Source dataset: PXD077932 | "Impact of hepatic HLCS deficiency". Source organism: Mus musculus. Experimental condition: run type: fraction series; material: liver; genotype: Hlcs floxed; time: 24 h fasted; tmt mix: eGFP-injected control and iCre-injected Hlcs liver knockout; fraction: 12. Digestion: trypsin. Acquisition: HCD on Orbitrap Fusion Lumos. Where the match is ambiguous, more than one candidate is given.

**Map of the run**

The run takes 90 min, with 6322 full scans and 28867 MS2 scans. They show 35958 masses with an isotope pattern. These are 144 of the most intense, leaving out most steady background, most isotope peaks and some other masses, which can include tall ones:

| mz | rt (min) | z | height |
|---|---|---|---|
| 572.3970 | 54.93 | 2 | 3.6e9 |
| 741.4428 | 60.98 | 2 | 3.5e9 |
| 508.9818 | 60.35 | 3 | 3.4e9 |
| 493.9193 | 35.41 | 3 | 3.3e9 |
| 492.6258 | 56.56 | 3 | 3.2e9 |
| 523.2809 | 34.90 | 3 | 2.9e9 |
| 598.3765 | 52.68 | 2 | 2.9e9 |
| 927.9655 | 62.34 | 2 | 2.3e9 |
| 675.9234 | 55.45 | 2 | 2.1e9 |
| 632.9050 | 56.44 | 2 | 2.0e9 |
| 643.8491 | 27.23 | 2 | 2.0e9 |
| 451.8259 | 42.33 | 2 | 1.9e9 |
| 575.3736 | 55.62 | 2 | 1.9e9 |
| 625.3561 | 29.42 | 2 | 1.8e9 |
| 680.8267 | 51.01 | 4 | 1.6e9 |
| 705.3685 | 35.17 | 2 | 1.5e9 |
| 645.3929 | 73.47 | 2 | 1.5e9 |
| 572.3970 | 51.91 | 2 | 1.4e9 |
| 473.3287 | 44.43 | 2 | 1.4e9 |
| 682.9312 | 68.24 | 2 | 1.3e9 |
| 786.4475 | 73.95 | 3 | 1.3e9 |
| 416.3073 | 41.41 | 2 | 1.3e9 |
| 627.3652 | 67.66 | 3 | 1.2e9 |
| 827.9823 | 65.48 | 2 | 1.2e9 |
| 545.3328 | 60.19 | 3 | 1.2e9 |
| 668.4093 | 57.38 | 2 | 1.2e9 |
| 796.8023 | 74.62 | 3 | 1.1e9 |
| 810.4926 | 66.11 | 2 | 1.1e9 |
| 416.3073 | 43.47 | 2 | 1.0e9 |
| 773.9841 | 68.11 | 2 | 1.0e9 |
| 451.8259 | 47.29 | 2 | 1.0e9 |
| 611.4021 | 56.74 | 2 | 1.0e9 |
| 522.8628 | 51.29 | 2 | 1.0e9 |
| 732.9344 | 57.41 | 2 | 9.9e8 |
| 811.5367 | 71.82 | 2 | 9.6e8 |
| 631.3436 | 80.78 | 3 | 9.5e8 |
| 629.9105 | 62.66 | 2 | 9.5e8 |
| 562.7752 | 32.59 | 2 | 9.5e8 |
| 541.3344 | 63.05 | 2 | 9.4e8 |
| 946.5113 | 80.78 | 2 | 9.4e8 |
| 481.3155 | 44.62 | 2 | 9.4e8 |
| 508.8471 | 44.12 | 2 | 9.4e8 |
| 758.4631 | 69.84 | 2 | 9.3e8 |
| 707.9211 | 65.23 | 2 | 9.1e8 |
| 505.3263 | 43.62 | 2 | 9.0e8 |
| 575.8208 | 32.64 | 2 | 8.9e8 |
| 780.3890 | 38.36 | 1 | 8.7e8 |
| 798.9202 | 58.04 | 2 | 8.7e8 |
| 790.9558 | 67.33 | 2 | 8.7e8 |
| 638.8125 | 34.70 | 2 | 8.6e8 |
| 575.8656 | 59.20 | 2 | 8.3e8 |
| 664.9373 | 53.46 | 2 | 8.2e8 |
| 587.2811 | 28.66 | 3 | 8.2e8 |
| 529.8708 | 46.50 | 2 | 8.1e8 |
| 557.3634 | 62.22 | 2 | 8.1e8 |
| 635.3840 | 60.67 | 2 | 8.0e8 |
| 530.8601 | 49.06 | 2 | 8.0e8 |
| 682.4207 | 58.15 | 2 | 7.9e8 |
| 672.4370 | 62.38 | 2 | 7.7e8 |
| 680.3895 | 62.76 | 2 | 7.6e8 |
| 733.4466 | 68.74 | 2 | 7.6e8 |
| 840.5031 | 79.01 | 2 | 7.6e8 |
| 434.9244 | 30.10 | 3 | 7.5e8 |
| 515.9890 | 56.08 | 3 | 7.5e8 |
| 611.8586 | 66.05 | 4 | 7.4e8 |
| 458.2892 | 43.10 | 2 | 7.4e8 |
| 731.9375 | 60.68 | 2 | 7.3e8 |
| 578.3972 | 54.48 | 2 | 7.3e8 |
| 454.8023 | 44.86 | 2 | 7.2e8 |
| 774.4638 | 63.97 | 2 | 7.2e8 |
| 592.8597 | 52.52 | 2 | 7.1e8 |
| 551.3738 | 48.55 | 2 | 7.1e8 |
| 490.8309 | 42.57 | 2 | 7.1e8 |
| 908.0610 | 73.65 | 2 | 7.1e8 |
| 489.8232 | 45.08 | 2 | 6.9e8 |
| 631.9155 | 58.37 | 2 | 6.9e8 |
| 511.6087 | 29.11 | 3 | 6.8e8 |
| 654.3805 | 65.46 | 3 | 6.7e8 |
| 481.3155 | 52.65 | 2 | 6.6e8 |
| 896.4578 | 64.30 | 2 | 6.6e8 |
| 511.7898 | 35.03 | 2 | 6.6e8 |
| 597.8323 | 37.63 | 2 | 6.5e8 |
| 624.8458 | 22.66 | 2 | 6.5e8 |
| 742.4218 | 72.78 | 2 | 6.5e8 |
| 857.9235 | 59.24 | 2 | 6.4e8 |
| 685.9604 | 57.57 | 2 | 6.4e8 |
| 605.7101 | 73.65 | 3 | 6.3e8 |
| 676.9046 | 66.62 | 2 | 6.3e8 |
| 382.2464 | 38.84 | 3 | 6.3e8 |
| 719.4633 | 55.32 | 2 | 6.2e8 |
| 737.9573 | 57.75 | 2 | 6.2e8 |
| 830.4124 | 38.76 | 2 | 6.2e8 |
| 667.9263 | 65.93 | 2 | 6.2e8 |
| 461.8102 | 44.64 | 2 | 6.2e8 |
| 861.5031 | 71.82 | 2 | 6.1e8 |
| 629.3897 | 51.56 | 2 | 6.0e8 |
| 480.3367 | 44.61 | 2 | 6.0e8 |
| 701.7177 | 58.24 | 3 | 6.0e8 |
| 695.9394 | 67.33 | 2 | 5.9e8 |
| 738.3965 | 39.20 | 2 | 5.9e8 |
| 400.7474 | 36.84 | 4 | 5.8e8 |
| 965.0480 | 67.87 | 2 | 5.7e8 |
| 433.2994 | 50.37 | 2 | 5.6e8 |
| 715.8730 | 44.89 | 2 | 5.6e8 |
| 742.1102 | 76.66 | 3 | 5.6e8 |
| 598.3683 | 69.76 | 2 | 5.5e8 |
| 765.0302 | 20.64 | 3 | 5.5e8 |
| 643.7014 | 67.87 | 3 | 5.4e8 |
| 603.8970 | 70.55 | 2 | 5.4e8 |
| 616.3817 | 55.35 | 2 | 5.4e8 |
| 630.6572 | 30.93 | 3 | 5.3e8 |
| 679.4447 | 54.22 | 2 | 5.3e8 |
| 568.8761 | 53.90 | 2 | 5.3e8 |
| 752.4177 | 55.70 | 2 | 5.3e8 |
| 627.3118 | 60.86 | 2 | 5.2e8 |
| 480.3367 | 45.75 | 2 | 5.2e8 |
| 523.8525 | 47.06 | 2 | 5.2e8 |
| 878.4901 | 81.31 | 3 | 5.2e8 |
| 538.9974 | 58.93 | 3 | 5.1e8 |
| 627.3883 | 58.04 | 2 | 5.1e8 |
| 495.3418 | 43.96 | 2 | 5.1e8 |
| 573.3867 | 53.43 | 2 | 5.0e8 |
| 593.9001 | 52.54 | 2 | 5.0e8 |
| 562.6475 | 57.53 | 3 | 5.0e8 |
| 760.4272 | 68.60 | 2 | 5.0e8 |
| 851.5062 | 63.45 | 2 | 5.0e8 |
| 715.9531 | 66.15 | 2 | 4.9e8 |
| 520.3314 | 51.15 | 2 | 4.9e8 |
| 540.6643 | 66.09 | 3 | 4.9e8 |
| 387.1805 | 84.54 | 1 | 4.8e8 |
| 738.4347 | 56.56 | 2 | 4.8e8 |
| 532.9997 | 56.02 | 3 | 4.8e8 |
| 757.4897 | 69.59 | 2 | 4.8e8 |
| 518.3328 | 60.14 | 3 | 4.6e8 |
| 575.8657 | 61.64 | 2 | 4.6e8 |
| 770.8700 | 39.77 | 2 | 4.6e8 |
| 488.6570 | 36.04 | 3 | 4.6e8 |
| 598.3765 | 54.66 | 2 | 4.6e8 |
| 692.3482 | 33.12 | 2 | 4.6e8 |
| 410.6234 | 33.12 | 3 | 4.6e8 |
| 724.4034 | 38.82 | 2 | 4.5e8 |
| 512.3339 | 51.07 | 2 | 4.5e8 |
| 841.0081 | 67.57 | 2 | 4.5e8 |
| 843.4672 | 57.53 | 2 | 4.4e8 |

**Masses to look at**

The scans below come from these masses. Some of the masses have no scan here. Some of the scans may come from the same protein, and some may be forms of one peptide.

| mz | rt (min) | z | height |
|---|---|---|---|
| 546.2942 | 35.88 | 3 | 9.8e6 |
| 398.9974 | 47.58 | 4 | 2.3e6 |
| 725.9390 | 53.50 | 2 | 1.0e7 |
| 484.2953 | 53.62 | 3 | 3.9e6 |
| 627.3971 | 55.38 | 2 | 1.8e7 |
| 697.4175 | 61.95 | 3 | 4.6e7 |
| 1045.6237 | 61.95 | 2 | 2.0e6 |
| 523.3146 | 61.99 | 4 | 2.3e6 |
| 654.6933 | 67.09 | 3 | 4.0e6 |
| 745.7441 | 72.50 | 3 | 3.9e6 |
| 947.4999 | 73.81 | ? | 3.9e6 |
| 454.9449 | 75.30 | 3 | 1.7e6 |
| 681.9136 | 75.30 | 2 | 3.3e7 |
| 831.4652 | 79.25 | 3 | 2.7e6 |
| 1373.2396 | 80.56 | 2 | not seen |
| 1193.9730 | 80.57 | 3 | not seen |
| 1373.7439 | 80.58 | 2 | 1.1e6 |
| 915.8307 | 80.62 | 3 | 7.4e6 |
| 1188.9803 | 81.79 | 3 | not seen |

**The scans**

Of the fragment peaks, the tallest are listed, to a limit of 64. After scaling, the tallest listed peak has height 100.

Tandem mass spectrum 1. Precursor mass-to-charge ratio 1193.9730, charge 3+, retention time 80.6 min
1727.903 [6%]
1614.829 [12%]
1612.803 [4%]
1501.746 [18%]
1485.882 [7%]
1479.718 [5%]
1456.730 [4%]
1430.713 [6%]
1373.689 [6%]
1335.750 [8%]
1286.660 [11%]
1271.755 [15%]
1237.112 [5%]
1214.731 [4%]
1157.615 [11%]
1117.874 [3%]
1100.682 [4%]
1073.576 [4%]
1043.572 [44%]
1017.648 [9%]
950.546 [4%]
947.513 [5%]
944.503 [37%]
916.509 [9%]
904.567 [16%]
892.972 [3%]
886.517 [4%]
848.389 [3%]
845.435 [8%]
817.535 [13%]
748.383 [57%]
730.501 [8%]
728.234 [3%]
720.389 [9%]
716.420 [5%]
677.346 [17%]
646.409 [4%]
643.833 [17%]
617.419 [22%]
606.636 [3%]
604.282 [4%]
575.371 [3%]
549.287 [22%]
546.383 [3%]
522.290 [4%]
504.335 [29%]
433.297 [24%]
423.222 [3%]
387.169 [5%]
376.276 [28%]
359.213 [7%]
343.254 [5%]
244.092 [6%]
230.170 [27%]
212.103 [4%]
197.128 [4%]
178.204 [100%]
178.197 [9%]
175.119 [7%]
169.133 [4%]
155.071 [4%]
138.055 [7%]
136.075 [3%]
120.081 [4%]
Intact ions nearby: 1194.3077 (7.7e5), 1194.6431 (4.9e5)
Identified fragments: y1 +K[+229.1629] 376.276; y2 +G 433.297; y3 +A 504.335; y4 +L 617.419; y5 +L 730.501; y6 +S 817.535; y7 +S 904.567; y8 +L 1017.648; y11 +GNM[+15.9949] 1335.750; b3 +[+229.1629]-GFD 549.287; b4 +Q 677.346; b5 +A 748.383; b6 +P 845.435; b7 +V 944.503; b8 +V 1043.572; b9 +N 1157.615; b10 +E 1286.660; b11 +S 1373.689; b12 +G 1430.713; b13 +A 1501.746; b14 +I 1614.829; b15 +L 1727.903; y9-CH4SO 1100.682; y10-CH4SO 1214.731; y11-CH4SO 1271.755; y13-CH4SO 1485.882; a5 720.389; a7 916.509; PV-CO internal 169.133; PV internal 197.128; DQ internal 244.092; Imm-F 120.081; intact tag 230.170
Top hit: [+229.1629]-GFDQAPVVNESGAILGM[+15.9949]VTLGNM[+15.9949]LSSLLAGK[+229.1629], secure, 99%
Protein: Cystathionine beta-synthase (Cbs, Q91WT9)

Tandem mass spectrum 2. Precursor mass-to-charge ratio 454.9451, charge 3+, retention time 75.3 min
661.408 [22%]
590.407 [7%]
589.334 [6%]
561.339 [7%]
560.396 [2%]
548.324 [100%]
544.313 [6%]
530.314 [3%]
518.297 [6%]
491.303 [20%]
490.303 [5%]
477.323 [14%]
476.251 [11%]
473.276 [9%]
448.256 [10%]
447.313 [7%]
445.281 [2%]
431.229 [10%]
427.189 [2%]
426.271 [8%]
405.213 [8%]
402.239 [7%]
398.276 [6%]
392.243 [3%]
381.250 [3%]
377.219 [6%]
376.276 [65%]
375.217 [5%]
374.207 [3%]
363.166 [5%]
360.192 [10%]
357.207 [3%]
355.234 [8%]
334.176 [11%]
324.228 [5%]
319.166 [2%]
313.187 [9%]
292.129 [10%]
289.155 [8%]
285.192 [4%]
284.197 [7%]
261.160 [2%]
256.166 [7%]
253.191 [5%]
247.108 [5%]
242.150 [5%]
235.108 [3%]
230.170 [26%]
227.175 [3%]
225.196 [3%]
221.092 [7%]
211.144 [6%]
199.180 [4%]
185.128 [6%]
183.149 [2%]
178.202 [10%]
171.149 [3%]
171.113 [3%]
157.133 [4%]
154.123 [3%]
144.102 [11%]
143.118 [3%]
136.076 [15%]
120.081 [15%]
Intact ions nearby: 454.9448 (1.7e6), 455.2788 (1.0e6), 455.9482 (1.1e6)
Identified fragments: y1 +K[+229.1629] 376.276; y2 +D 491.303; y3 +G 548.324; y4 +L 661.408; b2 +YG 221.092; b3 +L 334.176; b5 +LA 518.297; b6 +A 589.334; y3-H2O 530.314; a5 490.303; a6 561.339; GL-CO internal 143.118; LA-CO internal 157.133; GL internal 171.113; LA internal 185.128; LL-CO internal 199.180; LL internal 227.175; LAA internal 256.166; GLL internal 284.197; GLLA internal 355.234; Imm-Y 136.076; intact tag 230.170
Top hit: YGLLAAILGDK[+229.1629], secure, 99%
Protein: NADH dehydrogenase [ubiquinone] 1 alpha subcomplex subunit 10, mitochondrial (Ndufa10, Q99LC3)

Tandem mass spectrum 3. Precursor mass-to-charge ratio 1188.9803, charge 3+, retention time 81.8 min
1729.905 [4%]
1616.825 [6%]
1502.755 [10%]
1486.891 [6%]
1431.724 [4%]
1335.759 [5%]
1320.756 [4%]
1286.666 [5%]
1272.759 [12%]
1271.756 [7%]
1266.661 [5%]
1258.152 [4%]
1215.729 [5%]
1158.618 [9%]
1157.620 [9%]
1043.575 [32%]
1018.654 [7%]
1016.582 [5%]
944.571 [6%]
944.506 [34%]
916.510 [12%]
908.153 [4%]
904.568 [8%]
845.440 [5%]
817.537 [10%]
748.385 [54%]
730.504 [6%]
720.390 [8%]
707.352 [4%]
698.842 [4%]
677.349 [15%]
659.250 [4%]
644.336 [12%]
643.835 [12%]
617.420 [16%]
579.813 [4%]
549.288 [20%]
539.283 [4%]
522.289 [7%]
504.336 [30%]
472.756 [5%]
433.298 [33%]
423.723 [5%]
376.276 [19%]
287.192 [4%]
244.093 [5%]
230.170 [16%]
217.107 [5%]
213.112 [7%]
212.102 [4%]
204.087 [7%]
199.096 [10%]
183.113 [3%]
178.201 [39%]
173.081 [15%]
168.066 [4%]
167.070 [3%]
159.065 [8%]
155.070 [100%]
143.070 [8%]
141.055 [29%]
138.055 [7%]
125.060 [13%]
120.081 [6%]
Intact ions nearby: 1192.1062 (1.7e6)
Identified fragments: y1 +K[+229.1629] 376.276; y2 +G 433.298; y3 +A 504.336; y4 +L 617.420; y5 +L 730.504; y6 +S 817.537; y7 +S 904.568; y11 1335.759; b1 +[+229.1629]-G 287.192; b3 +FD 549.288; b4 +Q 677.349; b5 +A 748.385; b6 +P 845.440; b7 +V 944.506; b8 +V 1043.575; b9 +N 1157.620; b10 +E 1286.666; y11-CH4SO 1271.756; a5 720.390; a7 916.510; DQ internal 244.093; PVVNE internal 539.283; Imm-F 120.081; intact tag 230.170; b9 iso1 1158.618; y11-CH4SO iso1 1272.759
Top hit: [+229.1629]-GFDQAPVVNESGAILGMVTLGNM[+15.9949]LSSLLAGK[+229.1629] selected as M+1, probable, 95%
Protein: Cystathionine beta-synthase (Cbs, Q91WT9)

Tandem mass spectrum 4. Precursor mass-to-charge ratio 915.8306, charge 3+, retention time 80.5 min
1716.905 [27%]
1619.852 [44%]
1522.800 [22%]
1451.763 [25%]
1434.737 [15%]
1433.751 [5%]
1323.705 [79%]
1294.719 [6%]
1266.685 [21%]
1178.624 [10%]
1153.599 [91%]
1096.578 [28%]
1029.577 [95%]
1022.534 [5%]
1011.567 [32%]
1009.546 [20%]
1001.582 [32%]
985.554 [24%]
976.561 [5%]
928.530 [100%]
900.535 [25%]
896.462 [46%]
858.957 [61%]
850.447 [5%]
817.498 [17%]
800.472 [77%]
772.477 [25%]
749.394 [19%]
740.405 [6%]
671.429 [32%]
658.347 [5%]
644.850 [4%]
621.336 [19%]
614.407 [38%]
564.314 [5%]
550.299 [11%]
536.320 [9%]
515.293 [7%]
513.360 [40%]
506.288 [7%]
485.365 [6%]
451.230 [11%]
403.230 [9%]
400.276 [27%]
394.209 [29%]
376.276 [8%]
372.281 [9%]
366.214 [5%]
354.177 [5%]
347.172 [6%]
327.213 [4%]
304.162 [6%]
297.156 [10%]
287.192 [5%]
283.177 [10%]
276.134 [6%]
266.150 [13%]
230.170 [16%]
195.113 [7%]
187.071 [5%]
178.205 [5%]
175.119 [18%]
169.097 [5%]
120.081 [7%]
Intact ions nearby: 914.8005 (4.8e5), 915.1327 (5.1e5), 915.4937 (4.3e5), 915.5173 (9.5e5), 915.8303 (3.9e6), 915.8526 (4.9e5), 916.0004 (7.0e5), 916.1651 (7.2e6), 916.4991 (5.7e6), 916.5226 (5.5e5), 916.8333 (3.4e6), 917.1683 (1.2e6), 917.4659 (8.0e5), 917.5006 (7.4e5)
Identified fragments: y1 +R 175.119; y2 +E 304.162; y3 +V 403.230; y4 +F 550.299; y5 +A 621.336; y6 +Q 749.394; y7 +F 896.462; y8 +L 1009.546; y9 +S 1096.578; y10 +G 1153.599; y11 +L 1266.685; y12 +G 1323.705; y13 +Q 1451.763; y14 +A 1522.800; y15 +P 1619.852; y16 +P 1716.905; y16++ 858.957; b1 +[+229.1629]-G 287.192; b2 +L 400.276; b3 +L 513.360; b4 +T 614.407; b5 +G 671.429; b6 +E 800.472; b7 +Q 928.530; b8 +T 1029.577; b11 +PPA 1294.719; y13-H2O 1433.751; y13-NH3 1434.737; y16-NH3++ 850.447; b8-H2O 1011.567; a2 372.281; a3 485.365; a6 772.477; a7 900.535; a8 1001.582; PA internal 169.097; GE internal 187.071; PP internal 195.113; PPA internal 266.150; FQ internal 276.134; PAQ internal 297.156; FQA internal 347.172; PAQG internal 354.177; PPAQ internal 394.209; PPAQG internal 451.230; PPAQGL internal 564.314; Imm-F 120.081; intact tag 230.170
Top hit: [+229.1629]-GLLTGEQTPPAQGLGSLFQAFVER, secure, 99%
Protein: Secernin-2 (Scrn2, Q8VCA8)

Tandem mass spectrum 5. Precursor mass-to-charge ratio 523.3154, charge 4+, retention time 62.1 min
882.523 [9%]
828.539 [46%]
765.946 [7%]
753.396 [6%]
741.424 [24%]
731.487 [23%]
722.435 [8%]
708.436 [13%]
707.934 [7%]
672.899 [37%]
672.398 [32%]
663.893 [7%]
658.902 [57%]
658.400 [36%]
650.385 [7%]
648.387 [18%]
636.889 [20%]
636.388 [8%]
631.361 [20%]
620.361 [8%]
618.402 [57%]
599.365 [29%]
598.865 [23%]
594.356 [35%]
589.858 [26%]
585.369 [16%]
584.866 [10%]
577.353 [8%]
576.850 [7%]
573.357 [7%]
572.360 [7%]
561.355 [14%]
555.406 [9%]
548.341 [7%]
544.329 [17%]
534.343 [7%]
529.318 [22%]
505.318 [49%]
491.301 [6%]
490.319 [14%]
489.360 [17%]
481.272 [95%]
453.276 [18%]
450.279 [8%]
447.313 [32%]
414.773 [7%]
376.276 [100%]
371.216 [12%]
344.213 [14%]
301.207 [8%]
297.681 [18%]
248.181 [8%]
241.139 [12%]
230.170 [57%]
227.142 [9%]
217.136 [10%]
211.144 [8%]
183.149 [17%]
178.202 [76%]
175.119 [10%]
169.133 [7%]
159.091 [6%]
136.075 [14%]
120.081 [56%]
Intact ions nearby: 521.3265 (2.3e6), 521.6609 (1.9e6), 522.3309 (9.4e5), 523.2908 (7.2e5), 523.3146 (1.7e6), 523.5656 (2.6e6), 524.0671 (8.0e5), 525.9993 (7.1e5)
Identified fragments: y1 +K[+229.1629] 376.276; y2 +A 447.313; y3 +N 561.355; y4 +S 648.387; b1 +[+229.1629]-A 301.207; b3 +LD 529.318; b6++ +LTR 450.279; b8++ +PV 548.341; b9++ +T 598.865; b10++ +F 672.398; y3-NH3 544.329; y4-NH3 631.361; b6-NH3 882.523; b9-H2O++ 589.858; Imm-F 120.081; intact tag 230.170; b9++ iso1 599.365; b10++ iso1 672.899
Top hit: [+229.1629]-ALDLTRPVTFVSNAK[+229.1629], secure, 99%
Protein: Beta-glucuronidase (Gusb, P12265)

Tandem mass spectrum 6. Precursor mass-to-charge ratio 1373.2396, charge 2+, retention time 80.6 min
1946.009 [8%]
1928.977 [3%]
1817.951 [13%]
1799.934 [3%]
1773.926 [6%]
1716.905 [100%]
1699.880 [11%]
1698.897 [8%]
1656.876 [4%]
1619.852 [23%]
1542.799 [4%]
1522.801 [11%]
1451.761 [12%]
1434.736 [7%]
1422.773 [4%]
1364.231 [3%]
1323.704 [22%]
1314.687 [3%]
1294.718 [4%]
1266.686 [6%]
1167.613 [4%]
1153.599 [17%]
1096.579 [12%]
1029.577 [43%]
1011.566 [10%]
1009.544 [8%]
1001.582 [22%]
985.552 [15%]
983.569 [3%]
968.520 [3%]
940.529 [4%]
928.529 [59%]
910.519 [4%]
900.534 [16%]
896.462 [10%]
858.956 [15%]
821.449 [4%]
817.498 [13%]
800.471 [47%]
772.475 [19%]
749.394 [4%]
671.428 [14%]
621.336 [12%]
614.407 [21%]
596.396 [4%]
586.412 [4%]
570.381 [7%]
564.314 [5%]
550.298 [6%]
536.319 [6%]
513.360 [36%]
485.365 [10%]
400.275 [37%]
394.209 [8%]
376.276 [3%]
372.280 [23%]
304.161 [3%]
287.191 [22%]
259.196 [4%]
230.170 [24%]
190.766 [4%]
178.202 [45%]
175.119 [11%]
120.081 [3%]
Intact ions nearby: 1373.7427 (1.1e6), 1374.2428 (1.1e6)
The same neutral mass as scan 4, in a different charge state and at about the same time. Recurring here: scan 4's y10, y11, y12, y13, y14, y15, y16 and y16++.
Identified fragments: y1 +R 175.119; y2 +E 304.161; y4 +FV 550.298; y5 +A 621.336; y6 +Q 749.394; y7 +F 896.462; y8 +L 1009.544; y9 +S 1096.579; y10 +G 1153.599; y11 +L 1266.686; y12 +G 1323.704; y13 +Q 1451.761; y14 +A 1522.801; y15 +P 1619.852; y16 +P 1716.905; y16++ 858.956; y17 +T 1817.951; y18 +Q 1946.009; b1 +[+229.1629]-G 287.191; b2 +L 400.275; b3 +L 513.360; b4 +T 614.407; b5 +G 671.428; b6 +E 800.471; b7 +Q 928.529; b8 +T 1029.577; b11 +PPA 1294.718; b12 +Q 1422.773; y13-NH3 1434.736; y16-H2O 1698.897; y16-NH3 1699.880; y17-H2O 1799.934; y18-NH3 1928.977; b4-H2O 596.396; b7-H2O 910.519; b8-H2O 1011.566; a1 259.196; a2 372.280; a3 485.365; a4 586.412; a6 772.475; a7 900.534; a8 1001.582; prec-H2O++ 1364.231; PPAQ internal 394.209; PPAQGL internal 564.314; Imm-F 120.081; intact tag 230.170
Top hit: [+229.1629]-GLLTGEQTPPAQGLGSLFQAFVER, secure, 99%
Protein: Secernin-2 (Scrn2, Q8VCA8)

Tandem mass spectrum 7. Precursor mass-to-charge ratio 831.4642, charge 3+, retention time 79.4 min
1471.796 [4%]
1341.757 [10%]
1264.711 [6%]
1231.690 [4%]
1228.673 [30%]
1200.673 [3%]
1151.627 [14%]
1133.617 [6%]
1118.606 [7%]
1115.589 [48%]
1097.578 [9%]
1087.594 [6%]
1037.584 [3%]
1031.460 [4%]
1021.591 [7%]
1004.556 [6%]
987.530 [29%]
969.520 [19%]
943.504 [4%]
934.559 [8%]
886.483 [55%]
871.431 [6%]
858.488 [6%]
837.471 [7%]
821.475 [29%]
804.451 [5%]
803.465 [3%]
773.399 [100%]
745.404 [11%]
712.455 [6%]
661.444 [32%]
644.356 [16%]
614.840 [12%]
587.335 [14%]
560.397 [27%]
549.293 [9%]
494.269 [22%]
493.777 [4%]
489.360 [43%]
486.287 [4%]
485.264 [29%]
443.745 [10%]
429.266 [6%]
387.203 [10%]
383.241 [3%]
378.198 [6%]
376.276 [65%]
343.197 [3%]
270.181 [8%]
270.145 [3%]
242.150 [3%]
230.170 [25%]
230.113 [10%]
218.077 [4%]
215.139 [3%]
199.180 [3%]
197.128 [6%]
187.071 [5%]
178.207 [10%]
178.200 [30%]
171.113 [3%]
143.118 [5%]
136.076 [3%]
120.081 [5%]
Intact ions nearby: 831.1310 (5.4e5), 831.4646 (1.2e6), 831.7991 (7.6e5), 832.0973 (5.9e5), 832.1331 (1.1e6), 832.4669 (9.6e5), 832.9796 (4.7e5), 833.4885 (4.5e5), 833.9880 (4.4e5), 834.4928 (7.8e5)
Identified fragments: y1 +K[+229.1629] 376.276; y2 +L 489.360; y3 +A 560.397; b7 987.530; b8 +Q 1115.589; b9 +L 1228.673; b10 +L 1341.757; b7-H2O 969.520; b8-H2O 1097.578; a8 1087.594; a9 1200.673; ALG internal 242.150; intact tag 230.170
Top hit: [+229.1629]-AC[+57.0215]WVALGQLLC[+57.0215]SC[+57.0215]ALALK[+229.1629], probable, 85%
Protein: Beta-glucuronidase (Gusb, P12265)

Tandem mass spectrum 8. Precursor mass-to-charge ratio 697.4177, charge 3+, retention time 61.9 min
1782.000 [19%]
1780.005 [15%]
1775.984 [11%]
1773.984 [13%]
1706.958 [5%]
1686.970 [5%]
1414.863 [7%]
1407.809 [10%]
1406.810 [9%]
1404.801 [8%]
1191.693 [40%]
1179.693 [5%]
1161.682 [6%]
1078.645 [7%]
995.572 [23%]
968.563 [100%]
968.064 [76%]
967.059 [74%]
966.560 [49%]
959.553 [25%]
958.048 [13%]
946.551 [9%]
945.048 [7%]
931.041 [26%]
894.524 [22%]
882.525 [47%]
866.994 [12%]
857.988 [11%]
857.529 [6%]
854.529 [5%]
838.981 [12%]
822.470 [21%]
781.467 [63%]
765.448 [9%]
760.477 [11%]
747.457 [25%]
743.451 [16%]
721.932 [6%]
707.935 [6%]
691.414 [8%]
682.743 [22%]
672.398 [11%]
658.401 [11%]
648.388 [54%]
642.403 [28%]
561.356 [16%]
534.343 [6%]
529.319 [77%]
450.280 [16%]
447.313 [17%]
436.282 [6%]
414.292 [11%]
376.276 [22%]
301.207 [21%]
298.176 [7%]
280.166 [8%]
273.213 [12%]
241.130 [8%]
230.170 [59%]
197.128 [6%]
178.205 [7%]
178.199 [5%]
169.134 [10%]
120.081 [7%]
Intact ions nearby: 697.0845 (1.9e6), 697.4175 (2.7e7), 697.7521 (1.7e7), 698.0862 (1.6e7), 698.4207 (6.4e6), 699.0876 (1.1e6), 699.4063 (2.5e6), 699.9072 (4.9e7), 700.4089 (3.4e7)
Same neutral mass as scan 5, in a different charge state and at about the same time. The peaks in common include that scan's b1, b3, b6++, b10++, y1, y2, y3 and y4.
Identified fragments: y1 +K[+229.1629] 376.276; y2 +A 447.313; y3 +N 561.356; y4 +S 648.388; y5 +V 747.457; y6 +F 894.524; y7 +T 995.572; y9 +PV 1191.693; y12++ +LTR 781.467; y13++ +D 838.981; b1 +[+229.1629]-A 301.207; b2 +L 414.292; b3 +D 529.319; b4 +L 642.403; b5 +T 743.451; b6++ +R 450.280; b10++ 672.398; b11++ +V 721.932; b12++ +S 765.448; b13++ +N 822.470; b14++ +A 857.988; b6-NH3 882.525; b8-NH3 1078.645; b9-NH3 1179.693; a1 273.213; prec-H2O+++ 691.414; PV-CO internal 169.134; PV internal 197.128; PVT-H2O internal 280.166; PVT internal 298.176; Imm-F 120.081; intact tag 230.170
Top hit: [+229.1629]-ALDLTRPVTFVSNAK[+229.1629], secure, 99%
Protein: Beta-glucuronidase (Gusb, P12265)

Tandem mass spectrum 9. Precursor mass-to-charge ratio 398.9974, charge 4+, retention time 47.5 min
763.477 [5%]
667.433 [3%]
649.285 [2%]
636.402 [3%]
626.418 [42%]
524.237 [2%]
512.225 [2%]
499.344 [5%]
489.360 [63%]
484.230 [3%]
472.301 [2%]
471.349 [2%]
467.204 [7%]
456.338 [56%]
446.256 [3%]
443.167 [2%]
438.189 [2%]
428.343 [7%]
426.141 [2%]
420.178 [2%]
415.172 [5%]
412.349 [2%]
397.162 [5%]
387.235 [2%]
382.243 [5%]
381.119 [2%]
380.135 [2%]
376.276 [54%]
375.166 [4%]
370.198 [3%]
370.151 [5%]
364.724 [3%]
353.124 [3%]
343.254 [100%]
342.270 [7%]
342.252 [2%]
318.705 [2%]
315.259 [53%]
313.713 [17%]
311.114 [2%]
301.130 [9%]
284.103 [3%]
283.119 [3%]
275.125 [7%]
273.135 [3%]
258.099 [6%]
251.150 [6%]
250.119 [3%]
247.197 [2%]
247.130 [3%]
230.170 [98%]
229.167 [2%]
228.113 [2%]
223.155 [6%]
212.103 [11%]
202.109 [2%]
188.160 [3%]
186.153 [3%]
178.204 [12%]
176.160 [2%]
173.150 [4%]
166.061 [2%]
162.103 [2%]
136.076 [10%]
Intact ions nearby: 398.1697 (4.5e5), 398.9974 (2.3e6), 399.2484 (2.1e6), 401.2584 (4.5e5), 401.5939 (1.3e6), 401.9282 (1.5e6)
Identified fragments: y1 +K[+229.1629] 376.276; y2 +L 489.360; y3 +H 626.418; y3++ 313.713; y4 +H 763.477; y4++ 382.243; b1 +[+229.1629]-I 343.254; b2 +L 456.338; b4 +PN 667.433; y2-H2O 471.349; a1 315.259; a2 428.343; PN internal 212.103; HL-CO internal 223.155; HH-CO internal 247.130; HL internal 251.150; YH-CO internal 273.135; HH internal 275.125; YH internal 301.130; PNY internal 375.166; NYH internal 415.172; YHH internal 438.189; PNYH internal 512.225; PNYHH internal 649.285; Imm-Y 136.076; intact tag 230.170
Top hit: [+229.1629]-ILPNYHHLK[+229.1629], secure, 99%
Protein: Dynactin subunit 6 (Dctn6, Q9WUB4)

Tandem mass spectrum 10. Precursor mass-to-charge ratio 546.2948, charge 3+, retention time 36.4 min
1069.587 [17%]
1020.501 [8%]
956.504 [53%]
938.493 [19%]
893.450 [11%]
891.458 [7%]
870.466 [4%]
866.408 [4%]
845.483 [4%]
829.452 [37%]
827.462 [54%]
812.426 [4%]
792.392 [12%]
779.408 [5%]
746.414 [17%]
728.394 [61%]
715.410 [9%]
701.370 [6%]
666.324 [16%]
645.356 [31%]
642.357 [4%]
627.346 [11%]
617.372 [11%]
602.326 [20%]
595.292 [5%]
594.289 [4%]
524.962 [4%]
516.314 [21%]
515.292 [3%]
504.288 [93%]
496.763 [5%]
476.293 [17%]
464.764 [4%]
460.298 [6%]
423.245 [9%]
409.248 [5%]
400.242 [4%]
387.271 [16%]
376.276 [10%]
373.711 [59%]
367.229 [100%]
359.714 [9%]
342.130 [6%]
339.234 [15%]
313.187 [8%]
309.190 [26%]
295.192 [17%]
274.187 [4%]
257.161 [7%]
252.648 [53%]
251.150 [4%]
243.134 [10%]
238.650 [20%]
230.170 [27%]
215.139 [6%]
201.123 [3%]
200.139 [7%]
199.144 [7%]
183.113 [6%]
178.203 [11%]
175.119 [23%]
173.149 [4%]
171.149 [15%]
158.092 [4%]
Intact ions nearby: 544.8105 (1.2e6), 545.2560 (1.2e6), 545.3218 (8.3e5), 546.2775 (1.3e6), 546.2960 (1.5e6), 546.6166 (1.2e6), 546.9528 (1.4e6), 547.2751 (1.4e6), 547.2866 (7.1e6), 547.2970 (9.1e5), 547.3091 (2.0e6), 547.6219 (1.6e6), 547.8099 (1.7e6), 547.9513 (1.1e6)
Identified fragments: y1 +R 175.119; y2 +V 274.187; y3 +L 387.271; y4 +E 516.314; y5 +E 645.356; y6 +M[+15.9949] 792.392; y7 +V 891.458; y8 +E 1020.501; b1 +[+229.1629]-H 367.229; b2 +H 504.288; b2++ 252.648; b3 +L 617.372; b3++ 309.190; b4 +E 746.414; b4++ 373.711; b5 +V 845.483; b5++ 423.245; b6++ +M[+15.9949] 496.763; y1-NH3 158.092; y2-NH3 257.161; y5-H2O 627.346; y6-CH4SO 728.394; y7-CH4SO 827.462; y8-CH4SO 956.504; y9-CH4SO 1069.587; a1 339.234; a2 476.293; prec-CH4SO+++ 524.962; LE-CO internal 215.139; LE internal 243.134; HL internal 251.150; intact tag 230.170
Top hit: [+229.1629]-HHLEVM[+15.9949]EELVR, secure, 99%
Protein: Beta-glucuronidase (Gusb, P12265)

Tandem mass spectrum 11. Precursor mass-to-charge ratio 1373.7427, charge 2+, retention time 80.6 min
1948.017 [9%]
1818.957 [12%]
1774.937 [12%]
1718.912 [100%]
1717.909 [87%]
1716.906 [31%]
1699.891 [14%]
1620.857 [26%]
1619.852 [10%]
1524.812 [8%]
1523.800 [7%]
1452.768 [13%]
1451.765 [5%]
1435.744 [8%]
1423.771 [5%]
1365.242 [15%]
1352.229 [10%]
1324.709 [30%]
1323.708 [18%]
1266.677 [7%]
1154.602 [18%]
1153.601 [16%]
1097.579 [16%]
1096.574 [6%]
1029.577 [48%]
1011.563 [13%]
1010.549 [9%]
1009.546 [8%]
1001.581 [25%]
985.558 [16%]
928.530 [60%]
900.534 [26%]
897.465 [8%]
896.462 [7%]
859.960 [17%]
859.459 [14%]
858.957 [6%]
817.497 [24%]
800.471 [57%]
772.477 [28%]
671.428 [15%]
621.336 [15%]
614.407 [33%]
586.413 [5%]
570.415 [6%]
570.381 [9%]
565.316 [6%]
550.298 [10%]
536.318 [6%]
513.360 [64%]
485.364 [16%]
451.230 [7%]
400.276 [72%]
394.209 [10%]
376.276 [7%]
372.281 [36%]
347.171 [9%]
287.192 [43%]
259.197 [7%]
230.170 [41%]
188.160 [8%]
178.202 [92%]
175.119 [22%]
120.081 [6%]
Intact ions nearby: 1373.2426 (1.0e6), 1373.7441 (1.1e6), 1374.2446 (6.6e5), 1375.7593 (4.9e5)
Identified fragments: y1 +R 175.119; y4 +FVE 550.298; y5 +A 621.336; y7 +FQ 896.462; y8 +L 1009.546; y9 +S 1096.574; y10 +G 1153.601; y11 +L 1266.677; y12 +G 1323.708; y13 +Q 1451.765; y15 +PA 1619.852; y16 +P 1716.906; y16++ 858.957; b1 +[+229.1629]-G 287.192; b2 +L 400.276; b3 +L 513.360; b4 +T 614.407; b5 +G 671.428; b6 +E 800.471; b7 +Q 928.530; b8 +T 1029.577; y16-NH3 1699.891; b8-H2O 1011.563; b16-H2O 1718.912; a1 259.197; a2 372.281; a3 485.364; a4 586.413; a6 772.477; a7 900.534; a8 1001.581; FQA internal 347.171; PPAQ internal 394.209; PPAQG internal 451.230; Imm-F 120.081; intact tag 230.170; y16++ iso1 859.459; y16++ iso2 859.960; y7 iso1 897.465; y8 iso1 1010.549; y9 iso1 1097.579; y10 iso1 1154.602; y12 iso1 1324.709; y13 iso1 1452.768; y15 iso1 1620.857; y16 iso1 1717.909
Top hit: [+229.1629]-GLLTGEQTPPAQGLGSLFQAFVER selected as M+1, secure, 99%
Protein: Secernin-2 (Scrn2, Q8VCA8)

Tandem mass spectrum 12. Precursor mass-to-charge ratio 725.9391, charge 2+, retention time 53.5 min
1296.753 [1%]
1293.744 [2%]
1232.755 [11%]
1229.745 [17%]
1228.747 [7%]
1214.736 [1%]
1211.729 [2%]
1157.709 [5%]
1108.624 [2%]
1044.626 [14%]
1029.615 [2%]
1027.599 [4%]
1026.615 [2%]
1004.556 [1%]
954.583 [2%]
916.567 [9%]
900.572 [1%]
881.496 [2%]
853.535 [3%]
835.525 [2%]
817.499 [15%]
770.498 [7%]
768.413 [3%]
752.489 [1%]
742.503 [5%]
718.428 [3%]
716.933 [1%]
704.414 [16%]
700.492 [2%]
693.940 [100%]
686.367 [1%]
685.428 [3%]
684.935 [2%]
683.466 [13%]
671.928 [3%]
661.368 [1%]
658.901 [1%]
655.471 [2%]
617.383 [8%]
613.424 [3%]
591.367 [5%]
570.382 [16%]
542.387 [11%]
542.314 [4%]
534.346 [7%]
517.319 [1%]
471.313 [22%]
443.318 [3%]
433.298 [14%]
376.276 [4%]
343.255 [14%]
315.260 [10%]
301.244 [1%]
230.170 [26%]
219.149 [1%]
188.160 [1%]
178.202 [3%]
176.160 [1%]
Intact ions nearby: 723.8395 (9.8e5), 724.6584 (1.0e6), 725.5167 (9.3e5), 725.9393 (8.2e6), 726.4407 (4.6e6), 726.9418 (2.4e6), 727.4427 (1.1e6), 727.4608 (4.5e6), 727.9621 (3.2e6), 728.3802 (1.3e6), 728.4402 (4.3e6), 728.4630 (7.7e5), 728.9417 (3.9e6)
Identified fragments: y1 +K[+229.1629] 376.276; y2 +G 433.298; y3 +T 534.346; y5 +SM[+15.9949] 768.413; y6 +L 881.496; y8 +QV 1108.624; b1 +[+229.1629]-I 343.255; b2 +Q 471.313; b3 +V 570.382; b4 +L 683.466; b5 +S 770.498; y3-NH3 517.319; y4-CH4SO 617.383; y5-CH4SO 704.414; y6-CH4SO 817.499; y7-CH4SO 916.567; y8-CH4SO 1044.626; b5-H2O 752.489; b6-CH4SO 853.535; b7-CH4SO 954.583; a1 315.260; a2 443.318; a3 542.387; a4 655.471; a5 742.503; prec-CH4SO++ 693.940; prec-H2O++ 716.933; intact tag 230.170
Top hit: [+229.1629]-IQVLSM[+15.9949]TGK[+229.1629], secure, 99%
Protein: Mitochondrial ornithine transporter 1 (Slc25a15, Q9WVD5)

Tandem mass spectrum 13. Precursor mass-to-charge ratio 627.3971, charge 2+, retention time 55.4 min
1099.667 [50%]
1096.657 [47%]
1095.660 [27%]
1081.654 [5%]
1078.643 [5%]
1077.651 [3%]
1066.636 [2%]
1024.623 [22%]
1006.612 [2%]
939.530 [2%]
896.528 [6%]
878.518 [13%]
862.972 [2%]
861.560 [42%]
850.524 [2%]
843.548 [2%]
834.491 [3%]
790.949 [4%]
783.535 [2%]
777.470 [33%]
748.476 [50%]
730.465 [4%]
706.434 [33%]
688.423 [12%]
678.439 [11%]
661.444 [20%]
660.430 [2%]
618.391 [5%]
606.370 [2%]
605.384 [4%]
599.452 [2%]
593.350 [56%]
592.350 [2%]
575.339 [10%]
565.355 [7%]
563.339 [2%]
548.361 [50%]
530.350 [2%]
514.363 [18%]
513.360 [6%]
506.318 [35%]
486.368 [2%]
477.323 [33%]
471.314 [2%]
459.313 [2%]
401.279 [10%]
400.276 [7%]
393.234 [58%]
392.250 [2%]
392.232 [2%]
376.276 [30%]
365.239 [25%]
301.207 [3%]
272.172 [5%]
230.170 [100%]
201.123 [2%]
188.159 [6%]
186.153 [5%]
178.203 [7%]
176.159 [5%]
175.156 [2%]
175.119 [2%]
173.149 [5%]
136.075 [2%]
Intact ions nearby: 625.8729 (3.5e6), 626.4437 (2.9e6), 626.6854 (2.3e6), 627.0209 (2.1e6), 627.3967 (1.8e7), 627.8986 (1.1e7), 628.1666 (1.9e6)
Identified fragments: y1 +K[+229.1629] 376.276; y2 +T 477.323; y3 +A 548.361; y4 +I 661.444; y5 +S 748.476; y6 +L 861.560; b1 +[+229.1629]-Y 393.234; b2 +L 506.318; b3 +S 593.350; b4 +I 706.434; b5 +A 777.470; b6 +T 878.518; y2-H2O 459.313; y3-H2O 530.350; y5-H2O 730.465; y6-H2O 843.548; b3-H2O 575.339; b4-H2O 688.423; a1 365.239; a3 565.355; a4 678.439; a6 850.524; prec-H2O++ 618.391; LS internal 201.123; Imm-Y 136.075; intact tag 230.170
Top hit: [+229.1629]-YLSIATK[+229.1629], secure, 99%
Protein: UDP-glucuronosyltransferase 3A2 (Ugt3a2, Q8JZZ0)

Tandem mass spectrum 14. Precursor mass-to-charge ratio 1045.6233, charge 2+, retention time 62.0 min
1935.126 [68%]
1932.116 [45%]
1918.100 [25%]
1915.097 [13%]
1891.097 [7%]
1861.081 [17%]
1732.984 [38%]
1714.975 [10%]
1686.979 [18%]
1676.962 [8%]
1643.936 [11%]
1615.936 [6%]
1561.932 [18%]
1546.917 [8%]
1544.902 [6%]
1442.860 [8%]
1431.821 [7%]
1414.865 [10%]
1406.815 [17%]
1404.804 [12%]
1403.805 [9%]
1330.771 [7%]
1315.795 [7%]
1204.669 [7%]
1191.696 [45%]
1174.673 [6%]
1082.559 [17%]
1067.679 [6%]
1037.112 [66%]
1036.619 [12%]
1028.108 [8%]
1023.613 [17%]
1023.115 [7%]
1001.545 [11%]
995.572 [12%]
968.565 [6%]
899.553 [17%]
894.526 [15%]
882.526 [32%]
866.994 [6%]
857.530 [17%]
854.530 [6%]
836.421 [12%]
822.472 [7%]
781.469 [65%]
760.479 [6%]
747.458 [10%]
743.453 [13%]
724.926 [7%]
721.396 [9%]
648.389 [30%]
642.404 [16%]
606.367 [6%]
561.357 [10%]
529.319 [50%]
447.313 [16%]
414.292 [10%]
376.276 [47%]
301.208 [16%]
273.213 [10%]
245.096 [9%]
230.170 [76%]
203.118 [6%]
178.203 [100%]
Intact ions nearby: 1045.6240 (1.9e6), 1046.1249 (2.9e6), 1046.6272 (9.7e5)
Same neutral mass as scan 5, in a different charge state and at about the same time. Recurring here: that scan's b1, b3, y1, y2, y3 and y4.
Identified fragments: y1 +K[+229.1629] 376.276; y2 +A 447.313; y3 +N 561.357; y4 +S 648.389; y5 +V 747.458; y6 +F 894.526; y7 +T 995.572; y9 +PV 1191.696; y11++ +TR 724.926; y12 +L 1561.932; y12++ 781.469; y13 +D 1676.962; b1 +[+229.1629]-A 301.208; b2 +L 414.292; b3 +D 529.319; b4 +L 642.404; b5 +T 743.453; b6 +R 899.553; b11 1442.860; b13 +SN 1643.936; b13++ 822.472; b14 +A 1714.975; y9-NH3 1174.673; y10-NH3 1330.771; y11-NH3 1431.821; y12-NH3 1544.902; b6-NH3 882.526; a1 273.213; a11 1414.865; a13 1615.936; a14 1686.979; prec-H2O++ 1036.619; prec-NH3++ 1037.112; intact tag 230.170
Top hit: [+229.1629]-ALDLTRPVTFVSNAK[+229.1629], secure, 99%
Protein: Beta-glucuronidase (Gusb, P12265)

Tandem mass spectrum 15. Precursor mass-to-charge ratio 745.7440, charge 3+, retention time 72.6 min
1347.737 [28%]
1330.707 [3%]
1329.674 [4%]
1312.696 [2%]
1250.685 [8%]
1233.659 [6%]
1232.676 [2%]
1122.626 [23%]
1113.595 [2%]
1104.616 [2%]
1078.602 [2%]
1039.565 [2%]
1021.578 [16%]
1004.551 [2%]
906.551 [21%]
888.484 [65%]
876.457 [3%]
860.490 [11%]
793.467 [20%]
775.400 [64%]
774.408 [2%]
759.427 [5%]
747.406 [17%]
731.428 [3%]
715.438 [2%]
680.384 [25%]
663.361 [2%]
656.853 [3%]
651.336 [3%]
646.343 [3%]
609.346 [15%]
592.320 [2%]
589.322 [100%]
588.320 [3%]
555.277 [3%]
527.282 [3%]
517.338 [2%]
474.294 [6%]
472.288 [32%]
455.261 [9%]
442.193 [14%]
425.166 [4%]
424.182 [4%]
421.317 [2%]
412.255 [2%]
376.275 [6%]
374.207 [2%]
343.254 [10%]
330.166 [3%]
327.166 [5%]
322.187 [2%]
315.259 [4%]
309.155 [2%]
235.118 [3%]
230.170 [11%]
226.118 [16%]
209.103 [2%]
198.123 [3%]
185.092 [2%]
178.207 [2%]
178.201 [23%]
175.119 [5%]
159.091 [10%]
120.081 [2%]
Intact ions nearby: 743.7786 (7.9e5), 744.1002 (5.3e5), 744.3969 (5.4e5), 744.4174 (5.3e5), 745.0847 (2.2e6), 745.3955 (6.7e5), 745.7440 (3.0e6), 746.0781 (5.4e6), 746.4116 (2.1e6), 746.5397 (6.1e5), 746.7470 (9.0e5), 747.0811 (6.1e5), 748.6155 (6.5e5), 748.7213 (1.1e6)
Identified fragments: y1 +R 175.119; y4 +PSI 472.288; y5 +H 609.346; y6 +A 680.384; y7 +L 793.467; y8 +L 906.551; y9 +D 1021.578; y10 +T 1122.626; y11 +Q 1250.685; y12 +P 1347.737; b1 +[+229.1629]-I 343.254; b2 +M 474.294; b3 +D 589.322; b4 +W 775.400; b5 +L 888.484; b7 +PQ 1113.595; b9 +TD 1329.674; y4-NH3 455.261; y5-NH3 592.320; y6-NH3 663.361; y9-NH3 1004.551; y10-H2O 1104.616; y11-H2O 1232.676; y11-NH3 1233.659; y12-NH3 1330.707; a1 315.259; a4 747.406; a5 860.490; PS internal 185.092; PQ-CO internal 198.123; AH internal 209.103; PQ internal 226.118; HP internal 235.118; PQT-H2O internal 309.155; LAH internal 322.187; PQT internal 327.166; TDL internal 330.166; PQTD internal 442.193; PQTDL internal 555.277; Imm-W 159.091; intact tag 230.170
Top hit: [+229.1629]-IMDWLPQTDLLAHPSIR, secure, 99%
Protein: UDP-glucuronosyltransferase 3A2 (Ugt3a2, Q8JZZ0)

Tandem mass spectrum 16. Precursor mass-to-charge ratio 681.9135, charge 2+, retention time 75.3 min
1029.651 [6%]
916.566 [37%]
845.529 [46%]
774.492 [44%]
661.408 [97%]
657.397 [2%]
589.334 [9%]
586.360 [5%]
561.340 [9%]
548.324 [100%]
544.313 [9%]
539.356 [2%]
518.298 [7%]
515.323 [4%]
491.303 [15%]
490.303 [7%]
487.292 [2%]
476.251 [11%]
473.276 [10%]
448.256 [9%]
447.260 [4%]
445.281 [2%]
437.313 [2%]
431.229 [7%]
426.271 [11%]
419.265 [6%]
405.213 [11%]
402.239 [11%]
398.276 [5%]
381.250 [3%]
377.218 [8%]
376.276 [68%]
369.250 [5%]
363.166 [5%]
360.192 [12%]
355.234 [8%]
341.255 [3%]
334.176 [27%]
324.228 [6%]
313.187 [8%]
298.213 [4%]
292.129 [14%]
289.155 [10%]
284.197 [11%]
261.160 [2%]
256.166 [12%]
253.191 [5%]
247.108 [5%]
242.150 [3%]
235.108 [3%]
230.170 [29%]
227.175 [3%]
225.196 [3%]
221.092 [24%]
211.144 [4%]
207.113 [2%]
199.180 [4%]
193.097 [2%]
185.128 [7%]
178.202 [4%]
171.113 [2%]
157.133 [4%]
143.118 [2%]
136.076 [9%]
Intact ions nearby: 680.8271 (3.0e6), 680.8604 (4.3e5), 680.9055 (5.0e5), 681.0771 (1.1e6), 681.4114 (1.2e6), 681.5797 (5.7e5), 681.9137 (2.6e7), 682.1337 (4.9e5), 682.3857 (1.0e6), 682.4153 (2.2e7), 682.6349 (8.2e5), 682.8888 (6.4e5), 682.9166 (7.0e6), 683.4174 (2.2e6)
The same neutral mass as scan 2, at another charge and at about the same time. The peaks in common include scan 2's b2, b3, b5, b6, y1, y2, y3 and y4.
Identified fragments: y1 +K[+229.1629] 376.276; y2 +D 491.303; y3 +G 548.324; y4 +L 661.408; y5 +I 774.492; y6 +A 845.529; y7 +A 916.566; y8 +L 1029.651; b2 +YG 221.092; b3 +L 334.176; b4 +L 447.260; b5 +A 518.298; b6 +A 589.334; a2 193.097; a4 419.265; a5 490.303; a6 561.340; GL-CO internal 143.118; LA-CO internal 157.133; GL internal 171.113; LA internal 185.128; LL-CO internal 199.180; LL internal 227.175; LAA internal 256.166; GLL internal 284.197; LLA internal 298.213; GLLA internal 355.234; LLAA internal 369.250; Imm-Y 136.076; intact tag 230.170
Top hit: YGLLAAILGDK[+229.1629], secure, 99%
Protein: NADH dehydrogenase [ubiquinone] 1 alpha subcomplex subunit 10, mitochondrial (Ndufa10, Q99LC3)

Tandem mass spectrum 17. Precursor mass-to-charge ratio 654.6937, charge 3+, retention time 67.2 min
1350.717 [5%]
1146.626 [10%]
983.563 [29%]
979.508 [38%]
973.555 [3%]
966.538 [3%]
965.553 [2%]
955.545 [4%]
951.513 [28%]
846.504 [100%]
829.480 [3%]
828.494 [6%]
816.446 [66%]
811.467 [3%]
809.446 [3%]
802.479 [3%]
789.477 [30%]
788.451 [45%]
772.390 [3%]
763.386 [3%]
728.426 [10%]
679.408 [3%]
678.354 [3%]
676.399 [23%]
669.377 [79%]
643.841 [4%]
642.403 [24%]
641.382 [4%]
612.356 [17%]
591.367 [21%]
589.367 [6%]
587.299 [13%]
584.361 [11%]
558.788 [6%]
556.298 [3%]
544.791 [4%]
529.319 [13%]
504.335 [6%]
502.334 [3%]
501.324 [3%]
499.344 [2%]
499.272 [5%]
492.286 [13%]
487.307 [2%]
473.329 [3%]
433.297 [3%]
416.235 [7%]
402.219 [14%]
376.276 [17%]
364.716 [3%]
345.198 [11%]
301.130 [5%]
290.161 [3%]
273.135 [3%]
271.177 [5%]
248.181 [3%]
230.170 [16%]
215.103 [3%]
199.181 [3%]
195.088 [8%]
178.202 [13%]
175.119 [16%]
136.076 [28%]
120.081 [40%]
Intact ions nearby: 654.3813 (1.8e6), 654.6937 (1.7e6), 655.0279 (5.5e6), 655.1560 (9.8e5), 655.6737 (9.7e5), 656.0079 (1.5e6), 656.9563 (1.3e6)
Identified fragments: y1 +R 175.119; y4 +TLL 502.334; y5 +S 589.367; y6 +S 676.399; y7 +L 789.477; y8 +G 846.504; y9 +H 983.563; y9++ 492.286; y10 +Y 1146.626; y12 +GF 1350.717; y15++ +GPL 809.446; b1 +[+229.1629]-D 345.198; b2 +G 402.219; b3 +P 499.272; b4 +L 612.356; b5 +G 669.377; b6 +F 816.446; b7 +Y 979.508; b8++ +H 558.788; b9++ +G 587.299; b10++ +L 643.841; y2-NH3 271.177; y8-H2O 828.494; y8-NH3 829.480; y9-H2O 965.553; y9-NH3 966.538; b11-H2O++ 678.354; b13-H2O++ 772.390; a4 584.361; a5 641.382; a6 788.451; a7 951.513; HG internal 195.088; YH-CO internal 273.135; YH internal 301.130; Imm-F 120.081; Imm-Y 136.076; intact tag 230.170
Top hit: [+229.1629]-DGPLGFYHGLSSTLLR, secure, 99%
Protein: Mitochondrial ornithine transporter 1 (Slc25a15, Q9WVD5)

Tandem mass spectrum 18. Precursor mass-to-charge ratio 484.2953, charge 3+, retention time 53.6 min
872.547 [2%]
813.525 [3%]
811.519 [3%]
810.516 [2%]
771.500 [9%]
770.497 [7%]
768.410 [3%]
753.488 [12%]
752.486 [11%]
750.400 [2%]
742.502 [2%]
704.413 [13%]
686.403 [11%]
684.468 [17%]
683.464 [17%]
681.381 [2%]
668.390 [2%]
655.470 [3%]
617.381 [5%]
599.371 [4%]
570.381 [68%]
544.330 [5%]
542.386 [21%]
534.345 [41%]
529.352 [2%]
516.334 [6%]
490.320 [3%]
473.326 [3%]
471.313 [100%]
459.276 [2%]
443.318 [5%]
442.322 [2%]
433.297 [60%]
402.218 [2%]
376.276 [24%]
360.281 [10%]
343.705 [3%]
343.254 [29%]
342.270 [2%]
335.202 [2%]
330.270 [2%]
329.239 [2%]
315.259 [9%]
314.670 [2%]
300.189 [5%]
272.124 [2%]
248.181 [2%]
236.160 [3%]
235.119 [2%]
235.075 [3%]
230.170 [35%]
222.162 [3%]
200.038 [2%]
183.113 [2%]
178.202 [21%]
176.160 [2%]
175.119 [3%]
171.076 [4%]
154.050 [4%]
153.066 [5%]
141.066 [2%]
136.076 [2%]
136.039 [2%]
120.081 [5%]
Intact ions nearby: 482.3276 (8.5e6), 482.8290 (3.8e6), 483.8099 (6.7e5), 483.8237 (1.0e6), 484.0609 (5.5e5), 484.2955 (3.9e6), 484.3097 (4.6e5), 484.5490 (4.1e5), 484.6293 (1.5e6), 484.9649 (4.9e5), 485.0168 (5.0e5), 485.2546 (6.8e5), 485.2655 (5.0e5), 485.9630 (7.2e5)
The same neutral mass as scan 12, at another charge and at about the same time. Recurring here: that scan's b2, b3, b4, b5, y1, y2, y3 and y5.
Identified fragments: y1 +K[+229.1629] 376.276; y2 +G 433.297; y3 +T 534.345; y4 +M[+15.9949] 681.381; y5 +S 768.410; b1 +[+229.1629]-I 343.254; b2 +Q 471.313; b3 +V 570.381; b4 +L 683.464; b5 +S 770.497; y3-H2O 516.334; y4-CH4SO 617.381; y5-CH4SO 704.413; y5-H2O 750.400; b5-H2O 752.486; a1 315.259; a2 443.318; a3 542.386; a4 655.470; a5 742.502; SM[+15.9949] internal 235.075; VLS internal 300.189; intact tag 230.170
Top hit: [+229.1629]-IQVLSM[+15.9949]TGK[+229.1629], secure, 99%
Protein: Mitochondrial ornithine transporter 1 (Slc25a15, Q9WVD5)

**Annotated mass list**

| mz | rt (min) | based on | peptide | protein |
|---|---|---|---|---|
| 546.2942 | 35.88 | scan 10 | [+229.1629]-HHLEVM[+15.9949]EELVR | Gusb |
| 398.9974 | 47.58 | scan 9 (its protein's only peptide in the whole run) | [+229.1629]-ILPNYHHLK[+229.1629] | Dctn6 (rests on one peptide) |
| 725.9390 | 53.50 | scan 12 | [+229.1629]-IQVLSM[+15.9949]TGK[+229.1629] | Slc25a15 |
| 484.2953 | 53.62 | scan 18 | [+229.1629]-IQVLSM[+15.9949]TGK[+229.1629] | Slc25a15 |
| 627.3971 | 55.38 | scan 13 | [+229.1629]-YLSIATK[+229.1629] | Ugt3a2 |
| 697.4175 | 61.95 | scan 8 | [+229.1629]-ALDLTRPVTFVSNAK[+229.1629] | Gusb |
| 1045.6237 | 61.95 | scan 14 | [+229.1629]-ALDLTRPVTFVSNAK[+229.1629] | Gusb |
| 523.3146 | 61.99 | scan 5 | [+229.1629]-ALDLTRPVTFVSNAK[+229.1629] | Gusb |
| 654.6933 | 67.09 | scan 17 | [+229.1629]-DGPLGFYHGLSSTLLR | Slc25a15 |
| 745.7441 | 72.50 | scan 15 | [+229.1629]-IMDWLPQTDLLAHPSIR | Ugt3a2 |
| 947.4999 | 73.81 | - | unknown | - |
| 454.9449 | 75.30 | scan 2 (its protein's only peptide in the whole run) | YGLLAAILGDK[+229.1629] | Ndufa10 (rests on one peptide) |
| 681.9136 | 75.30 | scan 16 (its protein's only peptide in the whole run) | YGLLAAILGDK[+229.1629] | Ndufa10 (rests on one peptide) |
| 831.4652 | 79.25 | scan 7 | [+229.1629]-AC[+57.0215]WVALGQLLC[+57.0215]SC[+57.0215]ALALK[+229.1629] | Gusb |
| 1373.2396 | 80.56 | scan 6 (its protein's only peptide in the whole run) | [+229.1629]-GLLTGEQTPPAQGLGSLFQAFVER | Scrn2 (rests on one peptide) |
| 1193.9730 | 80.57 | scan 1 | [+229.1629]-GFDQAPVVNESGAILGM[+15.9949]VTLGNM[+15.9949]LSSLLAGK[+229.1629] | Cbs |
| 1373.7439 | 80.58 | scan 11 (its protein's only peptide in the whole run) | [+229.1629]-GLLTGEQTPPAQGLGSLFQAFVER selected as M+1 | Scrn2 (rests on one peptide) |
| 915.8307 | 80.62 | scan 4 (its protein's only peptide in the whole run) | [+229.1629]-GLLTGEQTPPAQGLGSLFQAFVER | Scrn2 (rests on one peptide) |
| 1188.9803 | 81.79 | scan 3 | [+229.1629]-GFDQAPVVNESGAILGMVTLGNM[+15.9949]LSSLLAGK[+229.1629] selected as M+1 | Cbs |

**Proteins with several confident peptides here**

- Scans 5, 7, 8, 10 and 14: 3 peptides of Beta-glucuronidase (Gusb, P12265). These scans cover residues 7-24, 421-431 and 468-482 of its 648 residues.
- Scans 12, 17 and 18: 2 peptides of Mitochondrial ornithine transporter 1 (Slc25a15, Q9WVD5). These scans cover residues 164-179 and 237-245 of its 301 residues.
- Scans 13 and 15: 2 peptides of UDP-glucuronosyltransferase 3A2 (Ugt3a2, Q8JZZ0). These scans cover residues 348-364 and 513-519 of its 523 residues.